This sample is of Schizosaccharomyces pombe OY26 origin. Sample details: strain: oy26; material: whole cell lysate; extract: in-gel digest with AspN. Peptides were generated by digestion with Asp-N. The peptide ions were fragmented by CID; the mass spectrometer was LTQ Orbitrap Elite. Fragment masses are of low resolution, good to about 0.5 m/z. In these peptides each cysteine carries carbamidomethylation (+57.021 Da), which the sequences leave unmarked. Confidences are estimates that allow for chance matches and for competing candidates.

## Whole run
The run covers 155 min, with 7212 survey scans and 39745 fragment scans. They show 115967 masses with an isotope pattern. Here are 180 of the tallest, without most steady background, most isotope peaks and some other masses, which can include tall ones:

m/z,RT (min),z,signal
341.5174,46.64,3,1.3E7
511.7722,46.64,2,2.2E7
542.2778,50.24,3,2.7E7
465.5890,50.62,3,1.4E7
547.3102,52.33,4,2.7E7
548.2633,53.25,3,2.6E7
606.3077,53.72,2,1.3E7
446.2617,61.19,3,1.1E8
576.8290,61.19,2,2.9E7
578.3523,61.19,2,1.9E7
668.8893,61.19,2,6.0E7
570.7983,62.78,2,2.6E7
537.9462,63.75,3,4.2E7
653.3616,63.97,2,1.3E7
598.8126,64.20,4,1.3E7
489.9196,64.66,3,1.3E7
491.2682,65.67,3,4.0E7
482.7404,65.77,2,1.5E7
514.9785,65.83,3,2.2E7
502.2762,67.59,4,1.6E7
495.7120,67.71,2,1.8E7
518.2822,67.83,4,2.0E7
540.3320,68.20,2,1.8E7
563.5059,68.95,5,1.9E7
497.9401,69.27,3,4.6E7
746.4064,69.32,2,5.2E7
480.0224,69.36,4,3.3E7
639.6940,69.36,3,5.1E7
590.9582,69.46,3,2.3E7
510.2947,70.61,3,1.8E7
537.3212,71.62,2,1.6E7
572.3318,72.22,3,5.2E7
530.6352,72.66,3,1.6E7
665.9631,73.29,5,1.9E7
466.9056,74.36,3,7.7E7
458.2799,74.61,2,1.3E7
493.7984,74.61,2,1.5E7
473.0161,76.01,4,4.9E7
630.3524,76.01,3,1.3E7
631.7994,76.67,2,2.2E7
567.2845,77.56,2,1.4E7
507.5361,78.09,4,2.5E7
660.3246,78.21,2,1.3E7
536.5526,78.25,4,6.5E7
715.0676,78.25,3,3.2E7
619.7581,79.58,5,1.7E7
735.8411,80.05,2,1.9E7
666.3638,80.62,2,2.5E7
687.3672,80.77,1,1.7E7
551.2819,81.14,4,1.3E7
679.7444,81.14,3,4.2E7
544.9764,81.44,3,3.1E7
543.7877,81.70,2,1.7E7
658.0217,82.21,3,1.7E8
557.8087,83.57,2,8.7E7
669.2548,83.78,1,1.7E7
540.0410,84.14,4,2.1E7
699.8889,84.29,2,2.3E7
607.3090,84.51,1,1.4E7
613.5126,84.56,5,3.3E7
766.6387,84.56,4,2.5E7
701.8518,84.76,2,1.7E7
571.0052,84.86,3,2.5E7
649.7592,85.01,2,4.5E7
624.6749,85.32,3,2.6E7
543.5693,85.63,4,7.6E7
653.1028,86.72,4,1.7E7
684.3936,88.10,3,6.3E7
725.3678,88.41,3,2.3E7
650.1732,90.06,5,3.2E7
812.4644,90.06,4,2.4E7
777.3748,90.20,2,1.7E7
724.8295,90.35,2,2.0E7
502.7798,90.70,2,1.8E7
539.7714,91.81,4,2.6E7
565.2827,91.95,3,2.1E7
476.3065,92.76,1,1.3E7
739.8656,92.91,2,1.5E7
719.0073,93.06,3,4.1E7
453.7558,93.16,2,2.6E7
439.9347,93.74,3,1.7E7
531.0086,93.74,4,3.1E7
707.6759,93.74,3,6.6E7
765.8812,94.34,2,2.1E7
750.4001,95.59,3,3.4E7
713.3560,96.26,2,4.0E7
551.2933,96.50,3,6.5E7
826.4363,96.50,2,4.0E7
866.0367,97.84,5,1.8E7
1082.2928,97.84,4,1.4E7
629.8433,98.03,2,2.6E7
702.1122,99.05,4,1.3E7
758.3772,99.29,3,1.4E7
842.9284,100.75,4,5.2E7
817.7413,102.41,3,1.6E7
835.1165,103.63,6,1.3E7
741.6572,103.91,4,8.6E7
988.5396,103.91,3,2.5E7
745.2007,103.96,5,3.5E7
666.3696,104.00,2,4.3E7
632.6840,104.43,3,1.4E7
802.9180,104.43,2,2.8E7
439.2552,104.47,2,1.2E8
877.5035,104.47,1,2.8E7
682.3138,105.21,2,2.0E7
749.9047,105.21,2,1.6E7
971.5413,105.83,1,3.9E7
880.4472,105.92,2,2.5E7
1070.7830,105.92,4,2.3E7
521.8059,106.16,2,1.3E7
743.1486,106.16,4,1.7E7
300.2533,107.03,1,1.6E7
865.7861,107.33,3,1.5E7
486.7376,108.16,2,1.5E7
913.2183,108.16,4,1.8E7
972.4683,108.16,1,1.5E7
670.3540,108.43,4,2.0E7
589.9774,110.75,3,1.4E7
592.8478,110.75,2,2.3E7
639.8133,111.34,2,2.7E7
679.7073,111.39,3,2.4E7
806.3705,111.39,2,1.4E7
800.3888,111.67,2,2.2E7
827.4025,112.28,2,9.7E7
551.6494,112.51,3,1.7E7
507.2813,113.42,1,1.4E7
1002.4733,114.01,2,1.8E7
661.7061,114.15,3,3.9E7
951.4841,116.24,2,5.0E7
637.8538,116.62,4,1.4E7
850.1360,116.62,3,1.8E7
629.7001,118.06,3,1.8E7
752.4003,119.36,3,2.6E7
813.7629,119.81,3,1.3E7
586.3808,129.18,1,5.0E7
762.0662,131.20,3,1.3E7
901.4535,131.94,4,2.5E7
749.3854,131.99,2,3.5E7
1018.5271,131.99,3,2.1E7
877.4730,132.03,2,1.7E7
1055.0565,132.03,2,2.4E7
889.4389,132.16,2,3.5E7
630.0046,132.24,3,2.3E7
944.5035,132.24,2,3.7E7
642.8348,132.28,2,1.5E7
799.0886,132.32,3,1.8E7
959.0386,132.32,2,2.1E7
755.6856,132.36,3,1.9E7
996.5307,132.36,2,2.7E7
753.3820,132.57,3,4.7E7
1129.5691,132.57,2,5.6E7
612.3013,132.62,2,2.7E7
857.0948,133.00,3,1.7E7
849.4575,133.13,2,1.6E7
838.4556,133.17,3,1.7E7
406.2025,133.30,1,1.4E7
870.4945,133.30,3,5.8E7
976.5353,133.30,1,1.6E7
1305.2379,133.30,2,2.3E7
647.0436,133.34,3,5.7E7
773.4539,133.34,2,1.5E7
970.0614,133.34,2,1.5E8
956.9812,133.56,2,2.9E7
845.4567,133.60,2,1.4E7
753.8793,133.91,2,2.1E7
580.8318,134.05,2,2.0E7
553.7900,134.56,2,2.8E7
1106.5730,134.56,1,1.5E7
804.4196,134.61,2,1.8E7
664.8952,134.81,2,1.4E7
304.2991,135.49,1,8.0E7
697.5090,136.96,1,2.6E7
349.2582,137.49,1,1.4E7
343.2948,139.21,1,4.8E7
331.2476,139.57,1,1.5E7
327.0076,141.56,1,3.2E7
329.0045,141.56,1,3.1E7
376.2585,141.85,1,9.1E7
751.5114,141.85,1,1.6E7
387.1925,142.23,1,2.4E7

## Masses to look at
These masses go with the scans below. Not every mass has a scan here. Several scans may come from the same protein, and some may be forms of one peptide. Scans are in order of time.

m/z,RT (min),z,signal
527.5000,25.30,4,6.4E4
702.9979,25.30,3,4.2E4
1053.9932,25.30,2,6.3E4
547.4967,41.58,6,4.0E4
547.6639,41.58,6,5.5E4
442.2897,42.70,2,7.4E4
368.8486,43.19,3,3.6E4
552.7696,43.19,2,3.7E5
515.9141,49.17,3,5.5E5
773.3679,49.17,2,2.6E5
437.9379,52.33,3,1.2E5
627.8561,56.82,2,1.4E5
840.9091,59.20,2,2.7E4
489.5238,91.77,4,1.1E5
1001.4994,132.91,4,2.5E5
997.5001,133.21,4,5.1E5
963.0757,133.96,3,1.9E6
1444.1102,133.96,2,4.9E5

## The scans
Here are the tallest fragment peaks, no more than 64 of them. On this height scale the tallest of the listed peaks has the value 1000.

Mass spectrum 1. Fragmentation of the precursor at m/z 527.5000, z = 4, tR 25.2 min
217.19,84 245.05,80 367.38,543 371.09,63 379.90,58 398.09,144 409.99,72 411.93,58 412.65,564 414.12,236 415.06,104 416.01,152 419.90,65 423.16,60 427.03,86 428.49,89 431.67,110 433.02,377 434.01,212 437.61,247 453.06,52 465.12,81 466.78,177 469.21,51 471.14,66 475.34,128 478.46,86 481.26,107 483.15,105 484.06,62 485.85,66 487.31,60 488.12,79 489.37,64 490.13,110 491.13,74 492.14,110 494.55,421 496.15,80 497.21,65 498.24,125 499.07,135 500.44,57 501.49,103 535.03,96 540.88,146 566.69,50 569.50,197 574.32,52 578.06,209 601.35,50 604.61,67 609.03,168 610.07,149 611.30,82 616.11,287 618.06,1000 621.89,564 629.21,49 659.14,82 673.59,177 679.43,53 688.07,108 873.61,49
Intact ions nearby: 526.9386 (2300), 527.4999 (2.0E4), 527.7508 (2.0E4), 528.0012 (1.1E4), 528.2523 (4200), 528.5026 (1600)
Peak identities: y7^2 = 367.38, y9^2 = 475.34, y11^2 = 569.50, y12^2 = 618.06, y12^3 = 412.65, y14^3 = 498.24, y15^3 = 540.88, y17^3 = 621.89, b2 = 245.05, b4 = 488.12, b8^2 = 485.85, b12^2 = 688.07, b4-NH3 = 471.14, a2 = 217.19, b5 or b16^3 = 616.11
Candidate: DENEKKEPTSSESKKQEGG
How sure: firm

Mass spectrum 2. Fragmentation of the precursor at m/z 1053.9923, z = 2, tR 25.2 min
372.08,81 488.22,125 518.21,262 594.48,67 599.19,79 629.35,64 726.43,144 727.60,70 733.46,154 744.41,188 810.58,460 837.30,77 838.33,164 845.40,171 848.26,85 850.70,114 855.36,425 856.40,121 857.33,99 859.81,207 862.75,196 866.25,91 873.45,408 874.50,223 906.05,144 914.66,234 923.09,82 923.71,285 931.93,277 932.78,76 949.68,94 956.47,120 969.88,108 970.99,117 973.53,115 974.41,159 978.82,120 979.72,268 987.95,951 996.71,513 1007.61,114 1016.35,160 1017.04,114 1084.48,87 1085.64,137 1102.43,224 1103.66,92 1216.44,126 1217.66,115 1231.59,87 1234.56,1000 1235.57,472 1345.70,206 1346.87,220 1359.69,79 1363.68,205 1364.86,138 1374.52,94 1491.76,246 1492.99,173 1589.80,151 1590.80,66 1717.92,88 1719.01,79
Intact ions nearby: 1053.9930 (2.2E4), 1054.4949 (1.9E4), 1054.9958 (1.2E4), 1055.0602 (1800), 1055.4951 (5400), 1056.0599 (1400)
Peak identities: y5 = 518.21, y7 = 733.46, y12 = 1234.56, y13 = 1363.68, y14 = 1491.76, y15^2 = 810.58, y17^2 = 931.93, y18^2 = 996.71, b4 = 488.22, b6 = 744.41, b7 = 873.45, b12 = 1374.52, b14 = 1589.80, b15 = 1717.92, b17^2 = 987.95, y6-NH3 = 629.35, y13-H2O = 1345.70, b5-NH3 = 599.19, b6-H2O = 726.43, b7-H2O = 855.36, a7 or y8-NH3 = 845.40, b6-H2O iso1 = 727.60, b7 iso1 = 874.50, y12 iso1 = 1235.57, y13 iso1 = 1364.86, b14 iso1 = 1590.80, b15 iso1 = 1719.01
Candidate: DENEKKEPTSSESKKQEGG
How sure: firm

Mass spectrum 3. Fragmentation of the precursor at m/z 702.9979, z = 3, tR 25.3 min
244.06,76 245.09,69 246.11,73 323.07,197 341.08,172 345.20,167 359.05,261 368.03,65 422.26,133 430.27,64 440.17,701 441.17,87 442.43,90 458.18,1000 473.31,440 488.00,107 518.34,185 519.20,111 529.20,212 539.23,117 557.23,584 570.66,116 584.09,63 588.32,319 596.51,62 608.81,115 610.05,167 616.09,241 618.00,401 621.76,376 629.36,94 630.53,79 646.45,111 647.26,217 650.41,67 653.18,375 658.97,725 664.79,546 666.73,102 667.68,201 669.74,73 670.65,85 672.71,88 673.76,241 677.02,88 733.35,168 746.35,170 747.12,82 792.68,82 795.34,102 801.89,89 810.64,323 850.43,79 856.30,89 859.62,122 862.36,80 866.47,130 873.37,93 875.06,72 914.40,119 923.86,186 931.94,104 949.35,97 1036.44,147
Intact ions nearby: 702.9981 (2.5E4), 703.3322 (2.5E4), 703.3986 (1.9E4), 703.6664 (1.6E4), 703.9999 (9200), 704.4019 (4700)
The same neutral mass as scan 2, in a different charge state and at about the same time. Recurring here: that scan's b7, y5, y7, y15^2 and y17^2.
Peak identities: y5 = 518.34, y6 = 646.45, y7 = 733.35, y8 = 862.36, y9 = 949.35, y10 = 1036.44, y12^2 = 618.00, y14^2 = 746.35, y15^2 = 810.64, y16^2 = 875.06, y17^2 = 931.94, y17^3 = 621.76, y18^3 = 664.79, b3 = 359.05, b7 = 873.37, b14^2 = 795.34, b15^2 = 859.62, y3-H2O = 244.06, y6-NH3 = 629.36, b3-H2O = 341.08, b7-NH3 = 856.30, b15-H2O^2 = 850.43, b4 or b13^3 = 488.00, b5 or b16^3 = 616.09
Candidate: DENEKKEPTSSESKKQEGG
How sure: firm

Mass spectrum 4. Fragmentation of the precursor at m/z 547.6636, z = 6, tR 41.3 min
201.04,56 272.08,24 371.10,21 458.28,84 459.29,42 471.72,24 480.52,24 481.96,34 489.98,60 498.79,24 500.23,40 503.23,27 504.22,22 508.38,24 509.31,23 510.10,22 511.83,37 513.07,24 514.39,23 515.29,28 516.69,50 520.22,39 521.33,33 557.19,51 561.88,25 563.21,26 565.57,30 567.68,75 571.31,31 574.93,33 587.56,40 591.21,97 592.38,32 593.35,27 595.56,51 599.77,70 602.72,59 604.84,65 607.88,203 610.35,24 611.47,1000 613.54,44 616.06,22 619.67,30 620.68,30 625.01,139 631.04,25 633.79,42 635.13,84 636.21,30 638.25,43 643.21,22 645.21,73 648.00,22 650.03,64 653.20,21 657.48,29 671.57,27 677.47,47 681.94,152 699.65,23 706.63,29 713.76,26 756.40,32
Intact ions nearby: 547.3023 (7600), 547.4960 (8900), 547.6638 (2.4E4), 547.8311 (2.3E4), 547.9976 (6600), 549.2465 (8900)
Peak identities: y2 = 272.08, y4 = 458.28, y11^2 = 635.13
Candidate: DLTVRTVTKKQRNKNTKQTRVVKVSVPR at M+1
How sure: good

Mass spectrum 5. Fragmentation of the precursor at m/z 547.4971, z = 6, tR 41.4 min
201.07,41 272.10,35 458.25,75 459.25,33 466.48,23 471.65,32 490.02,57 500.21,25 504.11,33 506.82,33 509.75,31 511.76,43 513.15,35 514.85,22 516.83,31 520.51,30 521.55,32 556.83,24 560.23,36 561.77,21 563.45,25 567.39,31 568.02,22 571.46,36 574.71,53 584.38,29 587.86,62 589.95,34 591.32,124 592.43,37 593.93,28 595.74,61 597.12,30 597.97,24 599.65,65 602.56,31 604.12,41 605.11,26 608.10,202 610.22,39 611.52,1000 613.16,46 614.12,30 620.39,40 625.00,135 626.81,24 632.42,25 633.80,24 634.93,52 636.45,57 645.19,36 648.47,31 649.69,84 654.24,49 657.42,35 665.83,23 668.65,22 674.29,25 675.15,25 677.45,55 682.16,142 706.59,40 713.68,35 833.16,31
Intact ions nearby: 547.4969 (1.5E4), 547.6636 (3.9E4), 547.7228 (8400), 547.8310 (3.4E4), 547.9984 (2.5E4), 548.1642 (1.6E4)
Peak identities: y2 = 272.10, y4 = 458.25
Candidate: DLTVRTVTKKQRNKNTKQTRVVKVSVPR
How sure: good

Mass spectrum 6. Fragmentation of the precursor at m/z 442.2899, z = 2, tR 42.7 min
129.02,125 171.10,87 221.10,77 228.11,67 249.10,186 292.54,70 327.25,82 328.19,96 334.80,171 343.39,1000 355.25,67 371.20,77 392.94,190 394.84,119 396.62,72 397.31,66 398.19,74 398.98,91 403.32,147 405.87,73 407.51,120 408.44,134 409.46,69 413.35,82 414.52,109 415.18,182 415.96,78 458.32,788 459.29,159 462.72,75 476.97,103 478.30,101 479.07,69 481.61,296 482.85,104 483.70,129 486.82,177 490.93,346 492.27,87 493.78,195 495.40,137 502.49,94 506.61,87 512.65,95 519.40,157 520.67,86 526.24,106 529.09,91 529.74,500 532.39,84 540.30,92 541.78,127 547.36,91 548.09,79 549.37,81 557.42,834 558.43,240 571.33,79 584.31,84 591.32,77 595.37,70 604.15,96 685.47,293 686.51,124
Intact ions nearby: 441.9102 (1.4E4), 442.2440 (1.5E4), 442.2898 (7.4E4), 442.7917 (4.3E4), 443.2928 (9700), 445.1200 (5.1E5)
Peak identities: y3 = 371.20, y4 = 458.32, y5 = 557.42, y6 = 685.47, y6^2 = 343.39, y7^2 = 392.94, b3 = 327.25, b5-H2O = 495.40, b6-NH3 = 595.37, a2 = 171.10, y4 iso1 = 459.29, y5 iso1 = 558.43, y6 iso1 = 686.51
Candidate: VVKVSVPR
How sure: firm

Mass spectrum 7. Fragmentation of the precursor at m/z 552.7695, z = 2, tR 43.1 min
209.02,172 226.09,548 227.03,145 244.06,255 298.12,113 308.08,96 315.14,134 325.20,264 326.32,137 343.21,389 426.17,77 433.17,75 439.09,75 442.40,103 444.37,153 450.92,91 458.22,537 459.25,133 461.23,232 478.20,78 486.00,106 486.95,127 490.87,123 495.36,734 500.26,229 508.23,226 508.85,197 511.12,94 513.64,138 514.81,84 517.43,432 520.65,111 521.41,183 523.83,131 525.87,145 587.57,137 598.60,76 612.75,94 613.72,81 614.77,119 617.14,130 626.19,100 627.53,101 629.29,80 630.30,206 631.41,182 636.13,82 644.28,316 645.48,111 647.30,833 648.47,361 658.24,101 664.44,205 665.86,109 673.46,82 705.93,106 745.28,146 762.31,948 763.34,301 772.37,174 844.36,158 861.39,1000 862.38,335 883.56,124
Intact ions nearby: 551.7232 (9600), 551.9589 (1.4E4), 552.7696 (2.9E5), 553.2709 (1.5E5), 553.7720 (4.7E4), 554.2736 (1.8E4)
Peak identities: y4 = 461.23, y5 = 647.30, y6 = 762.31, y7 = 861.39, y8^2 = 495.36, b2 = 244.06, b3 = 343.21, b4 = 458.22, b5 = 644.28, b6 = 772.37, y5-H2O = 629.29, y5-NH3 = 630.30, y6-NH3 = 745.28, y7-NH3 = 844.36, b2-H2O = 226.09, b3-H2O = 325.20, b5-H2O = 626.19, a3 or y3-H2O = 315.14, b4 iso1 = 459.25, b5 iso1 = 645.48, y5 iso1 = 648.47, y6 iso1 = 763.34, y7 iso1 = 862.38
Candidate: DKVDWKENA
How sure: firm

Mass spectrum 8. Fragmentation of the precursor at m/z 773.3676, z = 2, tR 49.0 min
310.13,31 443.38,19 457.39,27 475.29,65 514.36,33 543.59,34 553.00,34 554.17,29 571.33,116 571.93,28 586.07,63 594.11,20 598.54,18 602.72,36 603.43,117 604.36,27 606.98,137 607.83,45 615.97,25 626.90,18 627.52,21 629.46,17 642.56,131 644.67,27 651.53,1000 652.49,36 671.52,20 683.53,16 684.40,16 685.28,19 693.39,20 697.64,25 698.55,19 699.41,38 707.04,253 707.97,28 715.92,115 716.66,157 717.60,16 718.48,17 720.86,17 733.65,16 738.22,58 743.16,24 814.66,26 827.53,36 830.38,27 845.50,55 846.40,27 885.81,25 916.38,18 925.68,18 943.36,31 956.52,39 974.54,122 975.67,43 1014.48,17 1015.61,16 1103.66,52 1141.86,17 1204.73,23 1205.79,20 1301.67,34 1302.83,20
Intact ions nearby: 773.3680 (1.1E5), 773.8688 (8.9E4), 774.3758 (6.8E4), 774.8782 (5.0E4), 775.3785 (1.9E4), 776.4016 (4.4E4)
Peak identities: y5 = 475.29, y6 = 603.43, y7 = 716.66, y8 = 845.50, y9 = 974.54, y10 = 1103.66, y11 = 1204.73, y12 = 1301.67, y12^2 = 651.53, y13^2 = 715.92, b7 = 830.38, b8 = 943.36, y7-NH3 = 699.41, y8-H2O = 827.53, y9-H2O = 956.52, y12-H2O^2 = 642.56, y13-H2O^2 = 707.04, y6 iso1 = 604.36, y7 iso1 = 717.60, y8 iso1 = 846.40, y9 iso1 = 975.67, y11 iso1 = 1205.79, y12 iso1 = 1302.83
Candidate: DEPTEEEIKKGEAA
How sure: firm

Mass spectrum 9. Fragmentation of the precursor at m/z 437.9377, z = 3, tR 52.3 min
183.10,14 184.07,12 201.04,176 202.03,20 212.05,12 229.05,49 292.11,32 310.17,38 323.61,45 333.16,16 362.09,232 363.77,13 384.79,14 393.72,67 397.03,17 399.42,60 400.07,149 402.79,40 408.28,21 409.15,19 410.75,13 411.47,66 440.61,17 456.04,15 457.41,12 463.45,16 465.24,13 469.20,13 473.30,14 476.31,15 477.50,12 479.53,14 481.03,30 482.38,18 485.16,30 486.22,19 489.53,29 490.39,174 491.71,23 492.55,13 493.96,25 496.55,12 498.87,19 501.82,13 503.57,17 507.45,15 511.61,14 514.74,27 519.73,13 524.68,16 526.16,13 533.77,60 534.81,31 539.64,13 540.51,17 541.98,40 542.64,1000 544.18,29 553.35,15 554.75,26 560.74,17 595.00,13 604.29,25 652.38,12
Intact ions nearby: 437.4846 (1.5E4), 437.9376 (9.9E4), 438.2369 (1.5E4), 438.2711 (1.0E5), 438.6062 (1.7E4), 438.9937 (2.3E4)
Peak identities: y9^2 = 493.96, y10^2 = 542.64, y10^3 = 362.09, y11^3 = 400.07, b2 = 229.05, b9^2 = 490.39, a2 = 201.04
Candidate: DLPNKLAKVKVS
How sure: good

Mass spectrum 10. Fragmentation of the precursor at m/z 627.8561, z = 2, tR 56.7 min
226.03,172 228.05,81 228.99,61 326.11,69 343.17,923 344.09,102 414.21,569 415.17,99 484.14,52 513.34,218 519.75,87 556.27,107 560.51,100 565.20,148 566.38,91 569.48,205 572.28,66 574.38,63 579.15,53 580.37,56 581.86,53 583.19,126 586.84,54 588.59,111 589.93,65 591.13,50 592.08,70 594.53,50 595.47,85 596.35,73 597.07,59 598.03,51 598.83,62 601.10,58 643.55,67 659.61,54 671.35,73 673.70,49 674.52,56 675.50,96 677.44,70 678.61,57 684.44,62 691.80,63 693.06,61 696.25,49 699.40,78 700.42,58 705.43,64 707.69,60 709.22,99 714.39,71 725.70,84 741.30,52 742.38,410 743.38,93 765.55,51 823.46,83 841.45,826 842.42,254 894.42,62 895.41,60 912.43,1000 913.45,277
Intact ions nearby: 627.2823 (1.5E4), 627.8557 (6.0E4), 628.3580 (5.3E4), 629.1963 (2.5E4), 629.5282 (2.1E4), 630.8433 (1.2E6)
Peak identities: y3 = 343.17, y4 = 414.21, y5 = 513.34, y7 = 699.40, b5 = 556.27, b7 = 742.38, b8 = 841.45, b9 = 912.43, y2-H2O = 228.05, y3-NH3 = 326.11, b8-H2O = 823.46, b9-H2O = 894.42, a7 = 714.39, b11^2 or y11-H2O^2 = 569.48, y4 iso1 = 415.17, b7 iso1 = 743.38, b8 iso1 = 842.42, b9 iso1 = 913.45
Candidate: VAKQESVVAPQV
How sure: firm

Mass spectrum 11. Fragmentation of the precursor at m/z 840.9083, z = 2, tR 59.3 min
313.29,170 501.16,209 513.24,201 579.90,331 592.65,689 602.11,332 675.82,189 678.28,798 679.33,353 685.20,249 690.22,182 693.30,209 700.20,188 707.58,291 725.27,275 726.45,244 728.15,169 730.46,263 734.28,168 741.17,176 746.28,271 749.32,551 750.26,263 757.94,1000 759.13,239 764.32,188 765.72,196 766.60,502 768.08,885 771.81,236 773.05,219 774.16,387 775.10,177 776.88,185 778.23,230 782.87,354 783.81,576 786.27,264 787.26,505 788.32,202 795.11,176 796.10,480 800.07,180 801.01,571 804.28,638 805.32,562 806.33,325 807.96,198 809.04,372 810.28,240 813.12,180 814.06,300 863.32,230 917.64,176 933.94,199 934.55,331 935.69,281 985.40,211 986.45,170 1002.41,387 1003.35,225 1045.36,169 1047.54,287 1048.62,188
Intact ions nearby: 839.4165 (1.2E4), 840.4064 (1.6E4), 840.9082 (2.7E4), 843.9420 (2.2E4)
Peak identities: y6 = 678.28, y7 = 749.32, y8 = 863.32, y9 = 934.55, y10 = 1047.54, y14^2 = 782.87, b6 = 746.28, b9 = 1002.41, b14^2 = 757.94, b9-NH3 = 985.40, y6 iso1 = 679.33, y7 iso1 = 750.26, b9 iso1 = 1003.35, y10 iso1 = 1048.62
Candidate: DKCTQLANAPSKAEF at M+1
How sure: firm

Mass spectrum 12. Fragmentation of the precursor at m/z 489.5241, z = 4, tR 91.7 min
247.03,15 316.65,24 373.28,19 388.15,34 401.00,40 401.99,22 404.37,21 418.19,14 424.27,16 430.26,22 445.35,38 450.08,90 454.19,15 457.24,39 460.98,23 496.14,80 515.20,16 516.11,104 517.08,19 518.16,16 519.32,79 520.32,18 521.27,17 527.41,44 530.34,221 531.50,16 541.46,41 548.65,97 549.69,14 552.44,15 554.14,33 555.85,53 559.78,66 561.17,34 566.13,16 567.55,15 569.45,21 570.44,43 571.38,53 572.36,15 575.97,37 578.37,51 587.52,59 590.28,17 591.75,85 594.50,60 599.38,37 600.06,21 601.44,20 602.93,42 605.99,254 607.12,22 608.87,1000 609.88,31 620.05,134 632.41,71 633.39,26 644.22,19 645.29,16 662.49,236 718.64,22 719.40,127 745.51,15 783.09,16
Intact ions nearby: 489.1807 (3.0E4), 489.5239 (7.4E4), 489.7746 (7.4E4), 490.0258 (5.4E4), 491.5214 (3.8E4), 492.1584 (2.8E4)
Peak identities: y4 = 519.32, y5 = 632.41, y13^3 = 496.14, b10^2 = 541.46, b11^2 = 605.99, b12^2 = 662.49, b16^3 = 608.87, y4 iso1 = 520.32, y5 iso1 = 633.39
Candidate: DTRPSSPRLAELLKVCL
How sure: firm

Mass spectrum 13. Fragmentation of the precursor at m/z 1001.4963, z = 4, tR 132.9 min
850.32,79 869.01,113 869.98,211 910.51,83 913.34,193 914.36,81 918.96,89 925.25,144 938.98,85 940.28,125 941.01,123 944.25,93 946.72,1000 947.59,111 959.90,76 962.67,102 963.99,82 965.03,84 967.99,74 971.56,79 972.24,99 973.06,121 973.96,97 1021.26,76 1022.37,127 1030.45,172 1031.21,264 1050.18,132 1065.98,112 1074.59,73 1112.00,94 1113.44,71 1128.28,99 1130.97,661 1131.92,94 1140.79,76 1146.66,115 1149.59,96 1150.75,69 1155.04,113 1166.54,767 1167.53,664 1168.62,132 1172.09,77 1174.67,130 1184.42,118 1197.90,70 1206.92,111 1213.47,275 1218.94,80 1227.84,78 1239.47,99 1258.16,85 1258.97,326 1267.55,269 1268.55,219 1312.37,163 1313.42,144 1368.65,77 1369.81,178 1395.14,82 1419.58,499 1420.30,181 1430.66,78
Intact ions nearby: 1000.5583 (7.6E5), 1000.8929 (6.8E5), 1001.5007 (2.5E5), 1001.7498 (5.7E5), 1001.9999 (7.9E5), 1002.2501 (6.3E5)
Peak identities: y9 = 940.28, y11 = 1166.54, y12 = 1267.55, b18^2 = 1030.45, b20^2 = 1130.97, b23^2 = 1312.37, b24^2 = 1368.65, b25^2 = 1419.58, b25^3 = 946.72, y11 iso1 = 1167.53, y12 iso1 = 1268.55
Candidate: DDTKGIPEFWLTAMKNVLSLSEM[Oxidation]ITPEDEGALSHLV
How sure: fair
Alternatives: DDTKGIPEFWLTAM[Oxidation]KNVLSLSEMITPEDEGALSHLV (speculative)
Too few site-determining ions to place the modification firmly.

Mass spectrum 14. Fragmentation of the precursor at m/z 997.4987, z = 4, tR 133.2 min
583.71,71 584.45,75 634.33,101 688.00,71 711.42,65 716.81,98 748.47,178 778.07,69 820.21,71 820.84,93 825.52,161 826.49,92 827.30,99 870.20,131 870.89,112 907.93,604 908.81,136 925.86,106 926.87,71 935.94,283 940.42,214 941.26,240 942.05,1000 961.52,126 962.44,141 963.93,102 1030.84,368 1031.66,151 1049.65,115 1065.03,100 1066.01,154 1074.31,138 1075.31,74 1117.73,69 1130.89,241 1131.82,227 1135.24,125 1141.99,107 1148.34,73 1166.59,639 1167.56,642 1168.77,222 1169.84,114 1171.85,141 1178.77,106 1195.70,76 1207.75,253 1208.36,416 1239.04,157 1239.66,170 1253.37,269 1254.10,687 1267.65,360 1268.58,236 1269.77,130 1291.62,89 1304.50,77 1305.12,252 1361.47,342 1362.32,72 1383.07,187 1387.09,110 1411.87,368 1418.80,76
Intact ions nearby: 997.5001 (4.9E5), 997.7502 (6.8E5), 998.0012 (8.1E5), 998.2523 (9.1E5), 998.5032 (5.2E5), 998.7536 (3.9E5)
Peak identities: y8 = 825.52, y9 = 940.42, y11 = 1166.59, y11^2 = 583.71, y12 = 1267.65, y12^2 = 634.33, y35^3 = 1291.62, b18^2 = 1030.84, b19^2 = 1074.31, b20^2 = 1130.89, b22^2 = 1239.04, b23^2 = 1304.50, b24^3 = 907.93, b19-H2O^2 = 1065.03, y8 iso1 = 826.49, y12 iso1 = 1268.58
Candidate: DDTKGIPEFWLTAMKNVLSLSEMITPEDEGALSHLV
How sure: good

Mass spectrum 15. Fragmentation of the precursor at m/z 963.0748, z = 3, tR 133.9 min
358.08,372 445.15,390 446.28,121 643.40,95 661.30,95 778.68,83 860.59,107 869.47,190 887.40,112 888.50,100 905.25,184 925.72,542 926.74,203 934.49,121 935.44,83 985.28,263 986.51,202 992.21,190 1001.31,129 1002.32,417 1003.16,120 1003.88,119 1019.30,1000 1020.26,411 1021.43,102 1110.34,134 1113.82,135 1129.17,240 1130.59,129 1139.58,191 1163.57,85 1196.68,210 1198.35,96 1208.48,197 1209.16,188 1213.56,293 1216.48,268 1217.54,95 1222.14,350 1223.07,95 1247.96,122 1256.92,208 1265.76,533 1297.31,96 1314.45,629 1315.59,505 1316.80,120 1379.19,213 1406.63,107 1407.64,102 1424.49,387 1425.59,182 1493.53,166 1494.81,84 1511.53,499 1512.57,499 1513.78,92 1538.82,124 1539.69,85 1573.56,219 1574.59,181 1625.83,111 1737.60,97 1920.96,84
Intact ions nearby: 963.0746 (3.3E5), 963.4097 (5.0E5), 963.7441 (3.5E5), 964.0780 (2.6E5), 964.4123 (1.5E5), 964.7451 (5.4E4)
Peak identities: y3 = 358.08, y4 = 445.15, y6 = 661.30, y14 = 1573.56, b7 = 905.25, b8 = 1019.30, b11 = 1314.45, b17^2 = 985.28, b19^2 = 1113.82, b21^2 = 1222.14, b22^2 = 1265.76, b8-H2O = 1001.31, b8-NH3 = 1002.32, y4 iso1 = 446.28, b8-NH3 iso1 = 1003.16, b8 iso1 = 1020.26, b11 iso1 = 1315.59, y14 iso1 = 1574.59
Candidate: DSFFNFFNPPTPPSEEDEESESPEL
How sure: good

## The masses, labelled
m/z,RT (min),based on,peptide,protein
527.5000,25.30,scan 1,DENEKKEPTSSESKKQEGG,SPCC364.06
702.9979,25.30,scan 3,DENEKKEPTSSESKKQEGG,SPCC364.06
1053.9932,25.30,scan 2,DENEKKEPTSSESKKQEGG,SPCC364.06
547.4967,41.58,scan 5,DLTVRTVTKKQRNKNTKQTRVVKVSVPR,SPCC364.06
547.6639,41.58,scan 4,DLTVRTVTKKQRNKNTKQTRVVKVSVPR at M+1,SPCC364.06
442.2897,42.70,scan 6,VVKVSVPR,SPCC364.06
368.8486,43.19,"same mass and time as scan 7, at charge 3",DKVDWKENA,SPCC364.06
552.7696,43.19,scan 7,DKVDWKENA,SPCC364.06
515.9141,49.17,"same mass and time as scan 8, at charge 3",DEPTEEEIKKGEAA,SPCC364.06
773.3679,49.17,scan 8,DEPTEEEIKKGEAA,SPCC364.06
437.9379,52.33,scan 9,DLPNKLAKVKVS,SPAC13C5.05c
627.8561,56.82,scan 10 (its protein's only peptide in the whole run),VAKQESVVAPQV,sec67 (rests on one peptide)
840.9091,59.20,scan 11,DKCTQLANAPSKAEF at M+1,SPAC13C5.05c
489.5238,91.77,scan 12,DTRPSSPRLAELLKVCL,SPAC13C5.05c
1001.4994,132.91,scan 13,DDTKGIPEFWLTAMKNVLSLSEM[Oxidation]ITPEDEGALSHLV (site uncertain),SPCC364.06
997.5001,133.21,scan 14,DDTKGIPEFWLTAMKNVLSLSEMITPEDEGALSHLV,SPCC364.06
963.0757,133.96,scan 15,DSFFNFFNPPTPPSEEDEESESPEL,SPCC364.06
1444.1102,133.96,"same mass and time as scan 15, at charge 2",DSFFNFFNPPTPPSEEDEESESPEL,SPCC364.06

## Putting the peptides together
- Scans 1, 2, 3, 4, 5, 6, 7, 8, 13, 14 and 15: 7 peptides of Putative nucleosome assembly protein C364.06 (SPCC364.06, O59797). These scans cover residues 126-194 and 247-308 of its 393 residues.
- Scans 9, 11 and 12: 3 peptides of Phosphoacetylglucosamine mutase 1 (SPAC13C5.05c, Q09687). These scans cover residues 76-90, 112-128 and 436-447 of its 518 residues.